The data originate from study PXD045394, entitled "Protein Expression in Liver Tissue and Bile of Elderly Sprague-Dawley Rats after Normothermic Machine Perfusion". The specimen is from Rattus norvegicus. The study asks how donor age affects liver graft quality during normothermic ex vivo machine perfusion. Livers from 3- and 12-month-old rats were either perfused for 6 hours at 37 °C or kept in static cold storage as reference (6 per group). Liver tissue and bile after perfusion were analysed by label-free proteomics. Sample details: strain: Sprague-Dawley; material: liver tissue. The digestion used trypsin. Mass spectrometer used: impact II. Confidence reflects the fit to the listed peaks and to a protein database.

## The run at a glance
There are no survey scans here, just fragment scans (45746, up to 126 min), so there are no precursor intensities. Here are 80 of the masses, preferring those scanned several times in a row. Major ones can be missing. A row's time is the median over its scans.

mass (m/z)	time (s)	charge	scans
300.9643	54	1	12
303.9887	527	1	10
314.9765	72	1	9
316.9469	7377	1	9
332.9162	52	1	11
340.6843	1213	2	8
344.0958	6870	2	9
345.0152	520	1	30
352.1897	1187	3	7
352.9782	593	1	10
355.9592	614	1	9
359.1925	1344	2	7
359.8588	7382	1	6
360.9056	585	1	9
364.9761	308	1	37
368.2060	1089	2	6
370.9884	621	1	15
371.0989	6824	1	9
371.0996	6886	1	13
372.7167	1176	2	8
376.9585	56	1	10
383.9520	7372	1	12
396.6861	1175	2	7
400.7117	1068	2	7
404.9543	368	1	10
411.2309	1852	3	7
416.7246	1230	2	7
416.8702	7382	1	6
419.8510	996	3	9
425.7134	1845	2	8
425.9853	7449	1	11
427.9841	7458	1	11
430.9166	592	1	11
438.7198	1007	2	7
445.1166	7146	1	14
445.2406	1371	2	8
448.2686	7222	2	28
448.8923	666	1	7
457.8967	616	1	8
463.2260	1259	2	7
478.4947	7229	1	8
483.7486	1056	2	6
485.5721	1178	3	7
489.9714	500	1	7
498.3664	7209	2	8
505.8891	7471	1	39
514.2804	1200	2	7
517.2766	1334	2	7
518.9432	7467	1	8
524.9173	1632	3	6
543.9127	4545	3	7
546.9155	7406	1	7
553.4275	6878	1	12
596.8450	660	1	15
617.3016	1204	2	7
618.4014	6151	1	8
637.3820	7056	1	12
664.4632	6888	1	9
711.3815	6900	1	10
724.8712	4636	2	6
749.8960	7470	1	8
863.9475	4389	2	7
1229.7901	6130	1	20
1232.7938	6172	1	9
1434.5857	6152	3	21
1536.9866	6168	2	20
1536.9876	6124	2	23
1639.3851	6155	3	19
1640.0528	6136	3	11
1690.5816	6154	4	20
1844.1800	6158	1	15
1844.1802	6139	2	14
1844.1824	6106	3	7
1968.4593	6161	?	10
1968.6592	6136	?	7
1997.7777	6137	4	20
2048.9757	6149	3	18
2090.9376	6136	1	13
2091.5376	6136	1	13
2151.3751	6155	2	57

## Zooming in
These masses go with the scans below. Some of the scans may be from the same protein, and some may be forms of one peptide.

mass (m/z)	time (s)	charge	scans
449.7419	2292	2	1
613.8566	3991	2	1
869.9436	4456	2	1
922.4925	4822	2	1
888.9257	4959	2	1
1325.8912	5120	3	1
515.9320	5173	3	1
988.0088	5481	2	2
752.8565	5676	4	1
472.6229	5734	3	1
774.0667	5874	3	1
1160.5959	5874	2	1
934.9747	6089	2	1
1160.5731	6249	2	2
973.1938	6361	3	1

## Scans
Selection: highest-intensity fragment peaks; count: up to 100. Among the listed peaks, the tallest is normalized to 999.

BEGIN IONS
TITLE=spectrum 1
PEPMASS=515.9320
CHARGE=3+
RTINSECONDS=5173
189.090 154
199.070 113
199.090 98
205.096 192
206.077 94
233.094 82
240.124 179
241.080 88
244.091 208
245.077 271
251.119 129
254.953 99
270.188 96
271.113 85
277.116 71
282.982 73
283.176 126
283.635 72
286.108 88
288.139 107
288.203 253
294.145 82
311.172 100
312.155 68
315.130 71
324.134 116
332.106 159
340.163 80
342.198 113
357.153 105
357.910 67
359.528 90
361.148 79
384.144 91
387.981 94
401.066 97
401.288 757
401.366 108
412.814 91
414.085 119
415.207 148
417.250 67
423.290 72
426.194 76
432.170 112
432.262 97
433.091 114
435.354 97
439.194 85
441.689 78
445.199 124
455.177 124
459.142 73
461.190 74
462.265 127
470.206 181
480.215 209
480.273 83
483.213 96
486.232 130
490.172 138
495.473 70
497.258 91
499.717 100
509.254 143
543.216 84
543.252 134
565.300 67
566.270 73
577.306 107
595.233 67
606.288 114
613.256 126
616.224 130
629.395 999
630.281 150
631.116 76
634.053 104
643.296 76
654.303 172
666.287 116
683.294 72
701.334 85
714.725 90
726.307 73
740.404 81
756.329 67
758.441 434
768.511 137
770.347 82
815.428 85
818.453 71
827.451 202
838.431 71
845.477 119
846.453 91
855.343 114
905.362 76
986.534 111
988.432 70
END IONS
Peak assignments:
244.091 b2
288.203 y2
332.106 internal SED
401.288 y3
543.252 b4
613.256 b5-17
629.395 y5
630.281 b5
701.334 b6
758.441 y6
770.347 b7-18
827.451 y7-18
845.477 y7
986.534 y9-17
Candidate: ENLWSASEDLLLR, near certain
From: IQ motif containing GTPase activating protein 2 (Iqgap2, A0A8I6AM38)

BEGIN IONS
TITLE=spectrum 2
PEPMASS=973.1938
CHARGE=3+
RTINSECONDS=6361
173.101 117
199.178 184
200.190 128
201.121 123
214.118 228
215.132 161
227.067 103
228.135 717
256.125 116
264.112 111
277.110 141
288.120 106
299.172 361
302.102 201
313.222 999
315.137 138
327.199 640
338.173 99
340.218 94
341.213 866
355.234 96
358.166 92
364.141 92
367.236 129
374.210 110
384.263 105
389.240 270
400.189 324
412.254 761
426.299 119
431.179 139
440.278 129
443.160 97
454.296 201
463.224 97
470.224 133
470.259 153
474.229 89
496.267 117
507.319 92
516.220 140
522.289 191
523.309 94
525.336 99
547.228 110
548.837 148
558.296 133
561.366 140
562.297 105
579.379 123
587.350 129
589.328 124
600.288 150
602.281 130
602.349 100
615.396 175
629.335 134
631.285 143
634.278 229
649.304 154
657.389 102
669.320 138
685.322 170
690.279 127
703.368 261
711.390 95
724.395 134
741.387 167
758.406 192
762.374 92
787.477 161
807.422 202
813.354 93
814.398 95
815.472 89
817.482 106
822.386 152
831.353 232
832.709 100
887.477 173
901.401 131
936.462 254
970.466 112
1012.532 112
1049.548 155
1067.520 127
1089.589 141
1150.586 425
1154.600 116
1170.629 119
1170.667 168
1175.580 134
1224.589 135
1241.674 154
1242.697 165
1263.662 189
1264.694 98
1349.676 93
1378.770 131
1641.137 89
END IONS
Peak assignments:
228.135 b3
313.222 a4
341.213 b4
389.240 y3
454.296 b5
525.336 b6
589.328 y5
703.368 y6
817.482 y16(2+)
887.477 y8
1170.667 y11
1378.770 y13
Candidate: IGGILASELSVDEAALHAAVIAINEAIEK, very likely
From: IQ motif containing GTPase activating protein 2 (Iqgap2, A0A8I6AM38)

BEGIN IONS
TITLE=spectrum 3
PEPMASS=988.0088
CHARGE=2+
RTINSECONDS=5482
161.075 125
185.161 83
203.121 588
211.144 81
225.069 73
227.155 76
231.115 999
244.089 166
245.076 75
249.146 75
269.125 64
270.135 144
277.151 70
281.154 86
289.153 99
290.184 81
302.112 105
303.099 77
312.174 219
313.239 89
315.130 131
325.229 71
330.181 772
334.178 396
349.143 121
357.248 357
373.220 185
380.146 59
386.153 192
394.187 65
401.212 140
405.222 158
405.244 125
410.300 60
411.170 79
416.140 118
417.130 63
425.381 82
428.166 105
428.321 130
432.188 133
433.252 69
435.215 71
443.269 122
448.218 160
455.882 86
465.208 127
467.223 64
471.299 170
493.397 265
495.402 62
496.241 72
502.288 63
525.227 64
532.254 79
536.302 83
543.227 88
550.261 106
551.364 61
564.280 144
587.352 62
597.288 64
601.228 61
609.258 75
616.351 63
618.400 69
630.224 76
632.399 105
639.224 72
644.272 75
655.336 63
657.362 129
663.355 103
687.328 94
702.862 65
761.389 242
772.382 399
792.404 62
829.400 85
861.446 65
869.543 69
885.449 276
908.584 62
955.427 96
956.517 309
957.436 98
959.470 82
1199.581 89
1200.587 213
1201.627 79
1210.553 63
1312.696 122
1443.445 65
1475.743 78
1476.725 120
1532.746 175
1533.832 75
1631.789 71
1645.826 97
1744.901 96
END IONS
Peak assignments:
203.121 a2
231.115 b2
269.125 internal GNP
312.174 b3-18
315.130 internal NEA
330.181 b3
334.178 internal LGY
357.248 y3
416.140 internal DEGN
443.269 b4
448.218 internal GYIN
471.299 y4
657.362 y6
663.355 b6
772.382 y7
956.517 y9
1199.581 y11
1312.696 y12
1475.743 y13
1532.746 y14
1645.826 y15
1744.901 y16
Candidate: MVVLGYINEAIDEGNPLK, near certain
From: IQ motif containing GTPase activating protein 2 (Iqgap2, A0A8I6AM38)

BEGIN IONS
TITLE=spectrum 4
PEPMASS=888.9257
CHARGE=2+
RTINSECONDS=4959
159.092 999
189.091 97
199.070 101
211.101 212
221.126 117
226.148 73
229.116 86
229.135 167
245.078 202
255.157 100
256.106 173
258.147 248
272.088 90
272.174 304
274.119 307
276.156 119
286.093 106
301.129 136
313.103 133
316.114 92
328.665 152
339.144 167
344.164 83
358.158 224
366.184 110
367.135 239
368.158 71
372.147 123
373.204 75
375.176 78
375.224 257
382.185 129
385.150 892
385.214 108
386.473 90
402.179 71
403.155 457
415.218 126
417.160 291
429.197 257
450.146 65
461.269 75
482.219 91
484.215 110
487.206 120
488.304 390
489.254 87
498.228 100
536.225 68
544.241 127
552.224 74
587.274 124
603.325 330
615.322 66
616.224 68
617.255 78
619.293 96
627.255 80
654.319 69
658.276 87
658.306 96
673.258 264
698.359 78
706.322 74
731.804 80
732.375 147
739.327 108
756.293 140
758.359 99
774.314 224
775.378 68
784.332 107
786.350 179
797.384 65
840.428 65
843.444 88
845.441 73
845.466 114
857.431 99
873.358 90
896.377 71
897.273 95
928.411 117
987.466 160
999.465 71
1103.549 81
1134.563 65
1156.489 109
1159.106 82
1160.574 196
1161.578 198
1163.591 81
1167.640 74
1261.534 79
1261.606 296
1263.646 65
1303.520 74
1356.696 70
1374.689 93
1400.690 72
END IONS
Peak assignments:
159.092 imm(W)
199.070 b2-18
258.147 y2-18
276.156 y2
316.114 internal GEE
358.158 internal IED
375.224 y3
385.150 b3-18
403.155 b3
417.160 internal TGEE
429.197 internal GEEI
488.304 y4
498.228 b4-18
603.325 y5
732.375 y6
845.466 y7
1103.549 y9
1160.574 y10
1161.578 y10 13C
1261.606 y11
1356.696 y12-18
1374.689 y12
Candidate: ESWLTGEEIEDIVEK, near certain
From: IQ motif containing GTPase activating protein 2 (Iqgap2, A0A8I6AM38)

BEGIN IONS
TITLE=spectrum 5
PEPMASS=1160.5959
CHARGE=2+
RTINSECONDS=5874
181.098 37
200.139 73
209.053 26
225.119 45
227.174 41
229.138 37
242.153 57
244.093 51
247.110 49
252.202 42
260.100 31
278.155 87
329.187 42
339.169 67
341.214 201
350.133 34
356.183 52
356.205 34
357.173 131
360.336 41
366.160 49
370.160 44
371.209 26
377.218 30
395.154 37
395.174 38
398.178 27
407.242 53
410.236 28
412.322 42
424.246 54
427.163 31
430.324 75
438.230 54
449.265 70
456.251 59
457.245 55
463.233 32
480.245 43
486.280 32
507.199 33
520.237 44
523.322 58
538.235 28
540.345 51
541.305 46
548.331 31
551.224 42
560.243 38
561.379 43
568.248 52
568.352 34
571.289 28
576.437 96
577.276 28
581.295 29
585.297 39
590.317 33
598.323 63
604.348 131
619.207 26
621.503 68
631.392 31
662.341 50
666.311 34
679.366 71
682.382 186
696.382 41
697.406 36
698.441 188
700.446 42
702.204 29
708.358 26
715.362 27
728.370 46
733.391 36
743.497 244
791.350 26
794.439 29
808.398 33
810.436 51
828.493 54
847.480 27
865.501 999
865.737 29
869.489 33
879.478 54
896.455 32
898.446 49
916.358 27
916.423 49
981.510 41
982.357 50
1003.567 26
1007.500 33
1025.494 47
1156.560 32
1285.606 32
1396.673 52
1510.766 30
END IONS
Peak assignments:
200.139 a2
278.155 y2
341.214 b3
377.218 y3
438.230 b4-17
568.352 b5
604.348 y6
679.366 b6-17
733.391 y7
896.455 y8
981.510 y17-18(2+)
1007.500 y9-17
1396.673 y12
Candidate: VQLNIQDLLQMQYEGVAVMK, very likely
From: IQ motif containing GTPase activating protein 2 (Iqgap2, A0A8I6AM38)

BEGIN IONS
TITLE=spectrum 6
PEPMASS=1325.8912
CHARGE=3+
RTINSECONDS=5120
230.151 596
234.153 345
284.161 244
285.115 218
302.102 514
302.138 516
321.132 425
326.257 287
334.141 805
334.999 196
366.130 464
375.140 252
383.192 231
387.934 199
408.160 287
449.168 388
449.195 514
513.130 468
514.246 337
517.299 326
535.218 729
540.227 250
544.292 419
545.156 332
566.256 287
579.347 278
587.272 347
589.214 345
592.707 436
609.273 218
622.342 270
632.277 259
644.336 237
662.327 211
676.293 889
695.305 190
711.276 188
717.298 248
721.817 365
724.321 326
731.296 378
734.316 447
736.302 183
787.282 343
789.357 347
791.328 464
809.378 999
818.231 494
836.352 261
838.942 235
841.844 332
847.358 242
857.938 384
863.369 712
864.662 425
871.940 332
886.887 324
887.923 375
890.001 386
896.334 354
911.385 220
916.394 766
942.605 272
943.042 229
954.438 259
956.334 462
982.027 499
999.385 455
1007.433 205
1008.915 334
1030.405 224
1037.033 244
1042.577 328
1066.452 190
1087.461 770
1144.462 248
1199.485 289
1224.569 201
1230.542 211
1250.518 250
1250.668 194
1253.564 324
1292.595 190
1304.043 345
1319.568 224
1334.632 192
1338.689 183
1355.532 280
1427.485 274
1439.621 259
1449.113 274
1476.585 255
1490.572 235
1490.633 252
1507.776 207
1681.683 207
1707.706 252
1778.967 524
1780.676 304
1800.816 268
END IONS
Peak assignments:
334.141 b3
449.168 b4
676.293 b6
724.321 y14-18(2+)
809.378 y9
916.394 b9-18
954.438 y10-18
1087.461 y11
1199.485 y22-18(2+)
1250.518 y12
1319.568 y13-18
1355.532 b12-17
1439.621 y26-17(2+)
Candidate: [+42.0106]-SGFDNLNSGFYQTSYSIDEQSQQSYDYGGSGGPYSK, toss-up
From: Protein YIPF5 (Yipf5, Q5XID0), if the peptide is right

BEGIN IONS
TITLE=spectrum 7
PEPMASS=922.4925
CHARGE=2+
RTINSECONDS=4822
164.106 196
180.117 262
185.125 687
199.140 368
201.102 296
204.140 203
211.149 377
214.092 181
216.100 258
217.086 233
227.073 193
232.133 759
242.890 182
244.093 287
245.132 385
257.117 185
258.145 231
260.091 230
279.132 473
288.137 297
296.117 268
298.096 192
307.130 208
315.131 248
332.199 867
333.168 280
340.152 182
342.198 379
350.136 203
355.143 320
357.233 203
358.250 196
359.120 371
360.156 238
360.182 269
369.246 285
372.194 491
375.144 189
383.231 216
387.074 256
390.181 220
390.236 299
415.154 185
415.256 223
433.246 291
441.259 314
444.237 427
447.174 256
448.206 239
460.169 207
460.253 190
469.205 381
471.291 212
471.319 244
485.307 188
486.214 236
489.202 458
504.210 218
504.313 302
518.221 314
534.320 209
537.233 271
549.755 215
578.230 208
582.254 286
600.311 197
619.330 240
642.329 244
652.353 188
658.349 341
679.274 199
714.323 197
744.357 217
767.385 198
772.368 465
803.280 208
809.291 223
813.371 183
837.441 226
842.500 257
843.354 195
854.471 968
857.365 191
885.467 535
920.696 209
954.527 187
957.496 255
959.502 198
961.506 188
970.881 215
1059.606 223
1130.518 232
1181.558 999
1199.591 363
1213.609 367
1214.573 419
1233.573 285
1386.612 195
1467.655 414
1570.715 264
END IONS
Peak assignments:
199.140 b2
369.246 b4
471.291 y4
600.311 y11(2+)
885.467 y8
959.502 b9
1181.558 y11-18
1199.591 y11
Candidate: VVLGYINEAIDEGNPLK, long shot
From: IQ motif containing GTPase activating protein 2 (Iqgap2, A0A8I6AM38), if the peptide is right

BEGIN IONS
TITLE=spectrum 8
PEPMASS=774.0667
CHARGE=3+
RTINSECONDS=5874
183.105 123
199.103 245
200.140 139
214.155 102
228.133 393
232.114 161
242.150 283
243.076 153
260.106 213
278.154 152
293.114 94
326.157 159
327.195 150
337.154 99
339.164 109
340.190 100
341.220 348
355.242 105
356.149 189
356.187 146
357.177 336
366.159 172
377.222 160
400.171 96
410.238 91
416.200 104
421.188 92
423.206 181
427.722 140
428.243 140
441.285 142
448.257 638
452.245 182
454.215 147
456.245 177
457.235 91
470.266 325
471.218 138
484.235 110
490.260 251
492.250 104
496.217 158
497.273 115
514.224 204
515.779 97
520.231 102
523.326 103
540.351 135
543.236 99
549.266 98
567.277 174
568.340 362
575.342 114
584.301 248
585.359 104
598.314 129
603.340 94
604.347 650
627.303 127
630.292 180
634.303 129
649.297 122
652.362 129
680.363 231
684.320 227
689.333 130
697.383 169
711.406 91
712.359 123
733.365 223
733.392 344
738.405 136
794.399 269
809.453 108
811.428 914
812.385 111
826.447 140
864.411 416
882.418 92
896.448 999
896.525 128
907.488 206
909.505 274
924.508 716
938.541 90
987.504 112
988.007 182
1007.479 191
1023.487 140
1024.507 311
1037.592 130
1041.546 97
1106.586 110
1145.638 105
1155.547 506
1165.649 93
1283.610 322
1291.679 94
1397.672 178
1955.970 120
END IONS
Same neutral mass as scan 5, in a different charge state and at about the same time. Shared peaks include scan 5's b3, b5, y2, y3, y6, y7 and y8.
Peak assignments:
200.140 a2
228.133 b2
278.154 y2
341.220 b3
357.177 internal IQD
377.222 y3
448.257 y4
471.218 internal NIQD
540.351 a5
568.340 b5
604.347 y6
733.392 y7
794.399 b7-17
811.428 b7
896.448 y8
907.488 b8-17
924.508 b8
1007.479 y9-17
1024.507 y9
1037.592 b9
1155.547 y10
1165.649 b10
1283.610 y11
Candidate: VQLNIQDLLQMQYEGVAVMK, near certain
From: IQ motif containing GTPase activating protein 2 (Iqgap2, A0A8I6AM38)

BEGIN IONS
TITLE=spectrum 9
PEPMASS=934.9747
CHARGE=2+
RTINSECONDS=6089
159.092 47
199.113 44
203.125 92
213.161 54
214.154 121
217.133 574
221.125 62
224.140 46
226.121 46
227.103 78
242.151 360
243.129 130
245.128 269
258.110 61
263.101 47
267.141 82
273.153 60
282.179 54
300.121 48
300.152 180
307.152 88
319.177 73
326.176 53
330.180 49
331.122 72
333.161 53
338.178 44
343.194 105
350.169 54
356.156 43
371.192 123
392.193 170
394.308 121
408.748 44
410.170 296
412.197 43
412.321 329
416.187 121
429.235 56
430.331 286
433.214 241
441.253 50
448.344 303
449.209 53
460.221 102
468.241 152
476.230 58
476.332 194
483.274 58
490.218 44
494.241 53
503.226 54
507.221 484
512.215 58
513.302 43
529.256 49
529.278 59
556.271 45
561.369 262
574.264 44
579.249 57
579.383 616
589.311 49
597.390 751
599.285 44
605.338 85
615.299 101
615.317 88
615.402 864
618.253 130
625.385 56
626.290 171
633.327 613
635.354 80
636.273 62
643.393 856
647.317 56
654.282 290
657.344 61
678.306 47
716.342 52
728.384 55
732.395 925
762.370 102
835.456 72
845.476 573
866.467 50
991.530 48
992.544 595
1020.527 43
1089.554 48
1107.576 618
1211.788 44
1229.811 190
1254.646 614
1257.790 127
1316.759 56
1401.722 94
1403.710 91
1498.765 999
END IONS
Peak assignments:
214.154 a3
224.140 b3-18
242.151 b3
245.128 y2-17
300.152 internal GLE
319.177 y3
343.194 a4
371.192 b4
392.193 internal PFF
410.170 internal FFD
416.187 y4-17
433.214 y4
468.241 b5
507.221 internal PFFD
529.278 y5-17
615.317 b6
633.327 y6
732.395 y7
762.370 b7
845.476 y8
992.544 y9
1089.554 y10-18
1107.576 y10
1254.646 y11
1401.722 y12
1498.765 y13
Candidate: AGLEPFFDFIVSINGSR, near certain
From: Golgi reassembly stacking protein 2 (Gorasp2, A0A8I6A616)

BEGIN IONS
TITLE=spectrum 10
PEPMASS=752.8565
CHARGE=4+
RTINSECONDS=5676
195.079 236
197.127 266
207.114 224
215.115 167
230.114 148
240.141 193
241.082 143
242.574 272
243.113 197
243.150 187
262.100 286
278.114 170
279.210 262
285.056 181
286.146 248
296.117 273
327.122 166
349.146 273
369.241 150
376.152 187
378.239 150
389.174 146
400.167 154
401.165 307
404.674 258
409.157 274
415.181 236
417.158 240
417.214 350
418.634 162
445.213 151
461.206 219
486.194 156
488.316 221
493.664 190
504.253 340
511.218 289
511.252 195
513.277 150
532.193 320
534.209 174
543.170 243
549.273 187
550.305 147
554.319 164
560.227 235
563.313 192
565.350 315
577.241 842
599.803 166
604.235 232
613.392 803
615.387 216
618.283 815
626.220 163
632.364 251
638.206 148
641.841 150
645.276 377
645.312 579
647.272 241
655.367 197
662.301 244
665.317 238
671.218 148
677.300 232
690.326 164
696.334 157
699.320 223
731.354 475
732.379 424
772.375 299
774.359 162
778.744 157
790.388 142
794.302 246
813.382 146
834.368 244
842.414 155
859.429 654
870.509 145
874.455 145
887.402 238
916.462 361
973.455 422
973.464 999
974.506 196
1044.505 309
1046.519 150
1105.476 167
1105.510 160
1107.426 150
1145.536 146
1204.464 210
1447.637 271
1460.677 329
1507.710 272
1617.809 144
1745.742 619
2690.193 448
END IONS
Peak assignments:
230.114 internal TAG
286.146 y2-17
409.157 b3
417.214 y3
461.206 internal IDMT
504.253 y4
560.227 b5-17
577.241 b5
690.326 b6
772.375 b7-17
842.414 b8-18
859.429 y7
916.462 y8
973.464 y9
1044.505 y10
1617.809 b15
Candidate: YMNPAIVAPDGFDIIDMTAGGQINSNQR, very likely
From: IQ motif containing GTPase activating protein 2 (Iqgap2, A0A8I6AM38)

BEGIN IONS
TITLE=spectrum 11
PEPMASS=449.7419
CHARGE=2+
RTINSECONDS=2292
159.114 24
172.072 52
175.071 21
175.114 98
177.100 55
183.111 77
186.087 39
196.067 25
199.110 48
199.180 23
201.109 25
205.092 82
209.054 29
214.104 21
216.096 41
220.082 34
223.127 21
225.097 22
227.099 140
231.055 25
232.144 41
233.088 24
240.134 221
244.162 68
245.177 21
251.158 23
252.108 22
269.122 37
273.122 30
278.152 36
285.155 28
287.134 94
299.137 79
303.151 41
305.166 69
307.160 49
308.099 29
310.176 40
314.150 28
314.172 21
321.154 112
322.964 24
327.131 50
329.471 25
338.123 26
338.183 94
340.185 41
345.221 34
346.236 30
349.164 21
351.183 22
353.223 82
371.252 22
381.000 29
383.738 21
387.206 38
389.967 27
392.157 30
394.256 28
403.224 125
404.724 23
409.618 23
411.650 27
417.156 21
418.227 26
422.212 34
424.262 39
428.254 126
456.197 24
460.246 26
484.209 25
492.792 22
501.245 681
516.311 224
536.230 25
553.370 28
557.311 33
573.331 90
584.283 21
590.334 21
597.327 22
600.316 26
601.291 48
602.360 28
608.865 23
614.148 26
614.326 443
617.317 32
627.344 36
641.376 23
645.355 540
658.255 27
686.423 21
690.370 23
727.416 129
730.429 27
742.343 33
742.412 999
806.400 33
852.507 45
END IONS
Peak assignments:
172.072 b2
285.155 b3
321.154 y2-17
338.183 y2
501.245 y3
614.326 y4
727.416 y5
Candidate: GNLLYYR, very likely
From: IQ motif containing GTPase activating protein 2 (Iqgap2, A0A8I6AM38)

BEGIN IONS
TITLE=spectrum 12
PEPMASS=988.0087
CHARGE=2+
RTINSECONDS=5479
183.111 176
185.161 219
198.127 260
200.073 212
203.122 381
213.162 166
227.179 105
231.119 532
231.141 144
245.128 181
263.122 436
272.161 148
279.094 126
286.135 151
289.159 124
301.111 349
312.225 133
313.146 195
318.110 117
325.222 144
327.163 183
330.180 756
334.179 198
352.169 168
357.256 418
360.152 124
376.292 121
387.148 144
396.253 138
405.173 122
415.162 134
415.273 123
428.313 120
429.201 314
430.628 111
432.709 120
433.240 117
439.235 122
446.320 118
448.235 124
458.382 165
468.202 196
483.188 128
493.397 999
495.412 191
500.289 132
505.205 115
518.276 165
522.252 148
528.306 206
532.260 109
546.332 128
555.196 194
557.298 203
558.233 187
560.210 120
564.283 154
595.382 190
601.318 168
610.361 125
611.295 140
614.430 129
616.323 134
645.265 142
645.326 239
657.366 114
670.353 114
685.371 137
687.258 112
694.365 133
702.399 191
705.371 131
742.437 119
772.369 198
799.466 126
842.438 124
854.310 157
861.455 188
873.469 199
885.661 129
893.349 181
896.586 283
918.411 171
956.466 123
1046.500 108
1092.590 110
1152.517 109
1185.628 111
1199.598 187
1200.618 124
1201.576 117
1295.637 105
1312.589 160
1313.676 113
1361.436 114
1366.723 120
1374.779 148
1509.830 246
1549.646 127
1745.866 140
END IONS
Same precursor as scan 3 and at about the same time. Shared peaks include that scan's b2, b3, y3, y6, y7 and y11.
Peak assignments:
203.122 a2
231.119 b2
330.180 b3
357.256 y3
500.289 b5
528.306 y5
657.366 y6
772.369 y7
873.469 b8-17
1185.628 b11-18
1199.598 y11
1295.637 y12-17
Candidate: MVVLGYINEAIDEGNPLK, very likely
From: IQ motif containing GTPase activating protein 2 (Iqgap2, A0A8I6AM38)

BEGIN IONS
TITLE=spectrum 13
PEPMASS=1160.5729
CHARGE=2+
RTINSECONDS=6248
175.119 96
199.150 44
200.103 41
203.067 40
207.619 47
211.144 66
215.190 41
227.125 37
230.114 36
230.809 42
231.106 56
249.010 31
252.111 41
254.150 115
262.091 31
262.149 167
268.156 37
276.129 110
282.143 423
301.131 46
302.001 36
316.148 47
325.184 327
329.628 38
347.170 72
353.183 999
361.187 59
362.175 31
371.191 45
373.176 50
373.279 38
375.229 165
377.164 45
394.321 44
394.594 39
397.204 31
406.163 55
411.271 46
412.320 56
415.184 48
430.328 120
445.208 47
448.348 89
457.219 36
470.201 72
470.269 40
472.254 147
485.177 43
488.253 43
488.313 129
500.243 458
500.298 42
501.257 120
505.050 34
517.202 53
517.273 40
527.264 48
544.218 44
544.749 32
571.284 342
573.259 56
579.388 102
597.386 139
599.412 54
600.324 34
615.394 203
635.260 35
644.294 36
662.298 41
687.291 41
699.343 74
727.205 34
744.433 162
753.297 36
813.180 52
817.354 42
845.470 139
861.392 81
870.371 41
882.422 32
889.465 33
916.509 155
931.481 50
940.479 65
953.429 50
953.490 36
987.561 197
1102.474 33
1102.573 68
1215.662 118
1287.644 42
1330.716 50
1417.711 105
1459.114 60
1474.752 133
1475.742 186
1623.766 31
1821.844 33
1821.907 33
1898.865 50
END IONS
Peak assignments: none
Candidate: none found

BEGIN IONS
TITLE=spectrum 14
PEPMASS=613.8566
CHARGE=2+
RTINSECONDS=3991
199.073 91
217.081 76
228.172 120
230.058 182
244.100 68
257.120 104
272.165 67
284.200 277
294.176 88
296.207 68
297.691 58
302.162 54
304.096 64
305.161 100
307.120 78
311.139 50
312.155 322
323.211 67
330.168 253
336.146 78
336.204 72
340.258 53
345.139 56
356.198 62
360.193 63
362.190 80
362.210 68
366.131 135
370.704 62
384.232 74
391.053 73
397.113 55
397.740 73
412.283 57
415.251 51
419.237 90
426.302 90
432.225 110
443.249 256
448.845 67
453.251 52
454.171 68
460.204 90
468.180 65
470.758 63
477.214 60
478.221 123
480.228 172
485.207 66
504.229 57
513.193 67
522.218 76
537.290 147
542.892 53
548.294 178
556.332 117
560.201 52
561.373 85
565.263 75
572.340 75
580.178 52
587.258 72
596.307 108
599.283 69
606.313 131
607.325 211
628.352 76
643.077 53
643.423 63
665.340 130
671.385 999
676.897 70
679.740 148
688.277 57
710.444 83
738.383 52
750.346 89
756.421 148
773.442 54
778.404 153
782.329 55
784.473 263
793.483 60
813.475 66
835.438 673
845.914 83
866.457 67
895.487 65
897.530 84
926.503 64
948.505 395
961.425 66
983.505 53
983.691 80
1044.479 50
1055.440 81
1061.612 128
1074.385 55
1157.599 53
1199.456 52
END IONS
Peak assignments:
199.073 b2-18
217.081 b2
312.155 b3-18
330.168 b3
340.258 internal LLL
443.249 b4
556.332 b5
671.385 y6
784.473 y7
Candidate: DTLLLPTANIR, toss-up
From: IQ motif containing GTPase activating protein 2 (Iqgap2, A0A8I6AM38), if the peptide is right

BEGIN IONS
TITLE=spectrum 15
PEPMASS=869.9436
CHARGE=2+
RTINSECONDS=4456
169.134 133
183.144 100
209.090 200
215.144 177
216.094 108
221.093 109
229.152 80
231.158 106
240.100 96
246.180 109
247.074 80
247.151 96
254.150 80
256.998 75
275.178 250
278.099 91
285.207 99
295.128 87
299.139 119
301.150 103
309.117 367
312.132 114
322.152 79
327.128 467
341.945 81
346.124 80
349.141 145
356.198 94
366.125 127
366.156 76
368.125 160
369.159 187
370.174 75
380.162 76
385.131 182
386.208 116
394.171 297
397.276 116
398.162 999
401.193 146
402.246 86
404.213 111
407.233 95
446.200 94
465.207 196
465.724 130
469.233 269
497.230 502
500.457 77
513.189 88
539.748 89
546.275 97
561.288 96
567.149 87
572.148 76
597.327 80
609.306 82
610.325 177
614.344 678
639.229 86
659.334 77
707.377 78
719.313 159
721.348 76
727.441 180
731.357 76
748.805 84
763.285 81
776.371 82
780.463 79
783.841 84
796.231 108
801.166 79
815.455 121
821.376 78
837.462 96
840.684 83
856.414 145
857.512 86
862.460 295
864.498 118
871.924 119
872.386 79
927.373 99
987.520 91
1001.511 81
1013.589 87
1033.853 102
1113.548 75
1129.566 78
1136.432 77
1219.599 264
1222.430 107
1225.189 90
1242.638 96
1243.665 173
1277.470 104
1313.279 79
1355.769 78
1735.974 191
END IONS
Peak assignments:
299.139 a3
309.117 b3-18
327.128 b3
380.162 b4-18
386.208 y3-18
398.162 b4
404.213 y3
497.230 b5
597.327 y5-17
610.325 b6
614.344 y5
721.348 b7-18
727.441 y6
1129.566 y10
1242.638 y11
Candidate: [-17.0265]-QSQAVIEDASLPLEQK, very likely
From: IQ motif containing GTPase activating protein 2 (Iqgap2, A0A8I6AM38)

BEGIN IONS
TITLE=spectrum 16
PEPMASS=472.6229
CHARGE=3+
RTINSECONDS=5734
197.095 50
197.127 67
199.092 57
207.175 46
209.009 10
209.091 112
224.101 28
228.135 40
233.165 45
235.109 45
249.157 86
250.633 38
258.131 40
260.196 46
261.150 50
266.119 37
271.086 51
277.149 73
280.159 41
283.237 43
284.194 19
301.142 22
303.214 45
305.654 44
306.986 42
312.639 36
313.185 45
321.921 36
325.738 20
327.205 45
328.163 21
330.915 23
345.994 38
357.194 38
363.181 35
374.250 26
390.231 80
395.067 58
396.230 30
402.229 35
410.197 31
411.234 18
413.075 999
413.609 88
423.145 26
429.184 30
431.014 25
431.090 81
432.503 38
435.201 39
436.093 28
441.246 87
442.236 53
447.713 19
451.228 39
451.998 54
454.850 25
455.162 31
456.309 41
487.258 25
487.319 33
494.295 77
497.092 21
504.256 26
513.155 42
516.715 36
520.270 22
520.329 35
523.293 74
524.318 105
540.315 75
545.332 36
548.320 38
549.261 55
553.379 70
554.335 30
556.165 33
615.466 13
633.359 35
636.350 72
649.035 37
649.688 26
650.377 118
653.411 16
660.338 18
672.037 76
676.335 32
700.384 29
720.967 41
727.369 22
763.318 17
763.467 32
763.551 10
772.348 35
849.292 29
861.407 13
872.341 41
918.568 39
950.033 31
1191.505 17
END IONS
Peak assignments:
197.095 b2-17
261.150 y2
313.185 b3
410.197 b4-17
487.319 y4
523.293 b5-17
540.315 b5
633.359 y5-17
650.377 y5
653.411 b6
763.467 y6
Candidate: VNVNLLIYLLNK, very likely
From: IQ motif containing GTPase activating protein 2 (Iqgap2, A0A8I6AM38)

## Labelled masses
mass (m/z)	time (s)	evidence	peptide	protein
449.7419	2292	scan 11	GNLLYYR	Iqgap2
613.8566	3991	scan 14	DTLLLPTANIR (uncertain)	Iqgap2, if the peptide is right
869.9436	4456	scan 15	[-17.0265]-QSQAVIEDASLPLEQK	Iqgap2
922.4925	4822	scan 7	VVLGYINEAIDEGNPLK (only a guess)	Iqgap2, if the peptide is right
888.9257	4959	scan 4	ESWLTGEEIEDIVEK	Iqgap2
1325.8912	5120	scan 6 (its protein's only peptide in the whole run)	[+42.0106]-SGFDNLNSGFYQTSYSIDEQSQQSYDYGGSGGPYSK (uncertain)	Yipf5, if the peptide is right (rests on one peptide)
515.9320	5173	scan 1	ENLWSASEDLLLR	Iqgap2
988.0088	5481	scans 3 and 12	MVVLGYINEAIDEGNPLK	Iqgap2
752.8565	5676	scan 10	YMNPAIVAPDGFDIIDMTAGGQINSNQR	Iqgap2
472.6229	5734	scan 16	VNVNLLIYLLNK	Iqgap2
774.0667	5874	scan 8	VQLNIQDLLQMQYEGVAVMK	Iqgap2
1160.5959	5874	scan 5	VQLNIQDLLQMQYEGVAVMK	Iqgap2
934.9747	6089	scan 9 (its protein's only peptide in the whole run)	AGLEPFFDFIVSINGSR	Gorasp2 (rests on one peptide)
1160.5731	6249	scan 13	unknown	-
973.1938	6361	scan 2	IGGILASELSVDEAALHAAVIAINEAIEK	Iqgap2

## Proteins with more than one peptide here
- Scans 1, 2, 3, 4, 5, 8, 10, 11, 12, 15 and 16: 9 peptides of IQ motif containing GTPase activating protein 2 (Iqgap2, A0A8I6AM38). These scans cover residues 199-227, 454-471, 632-646, 654-666, 1101-1135, 1355-1370, 1533-1552 and 1559-1570 of its 1575 residues. Scans 7 and 14 may belong here too.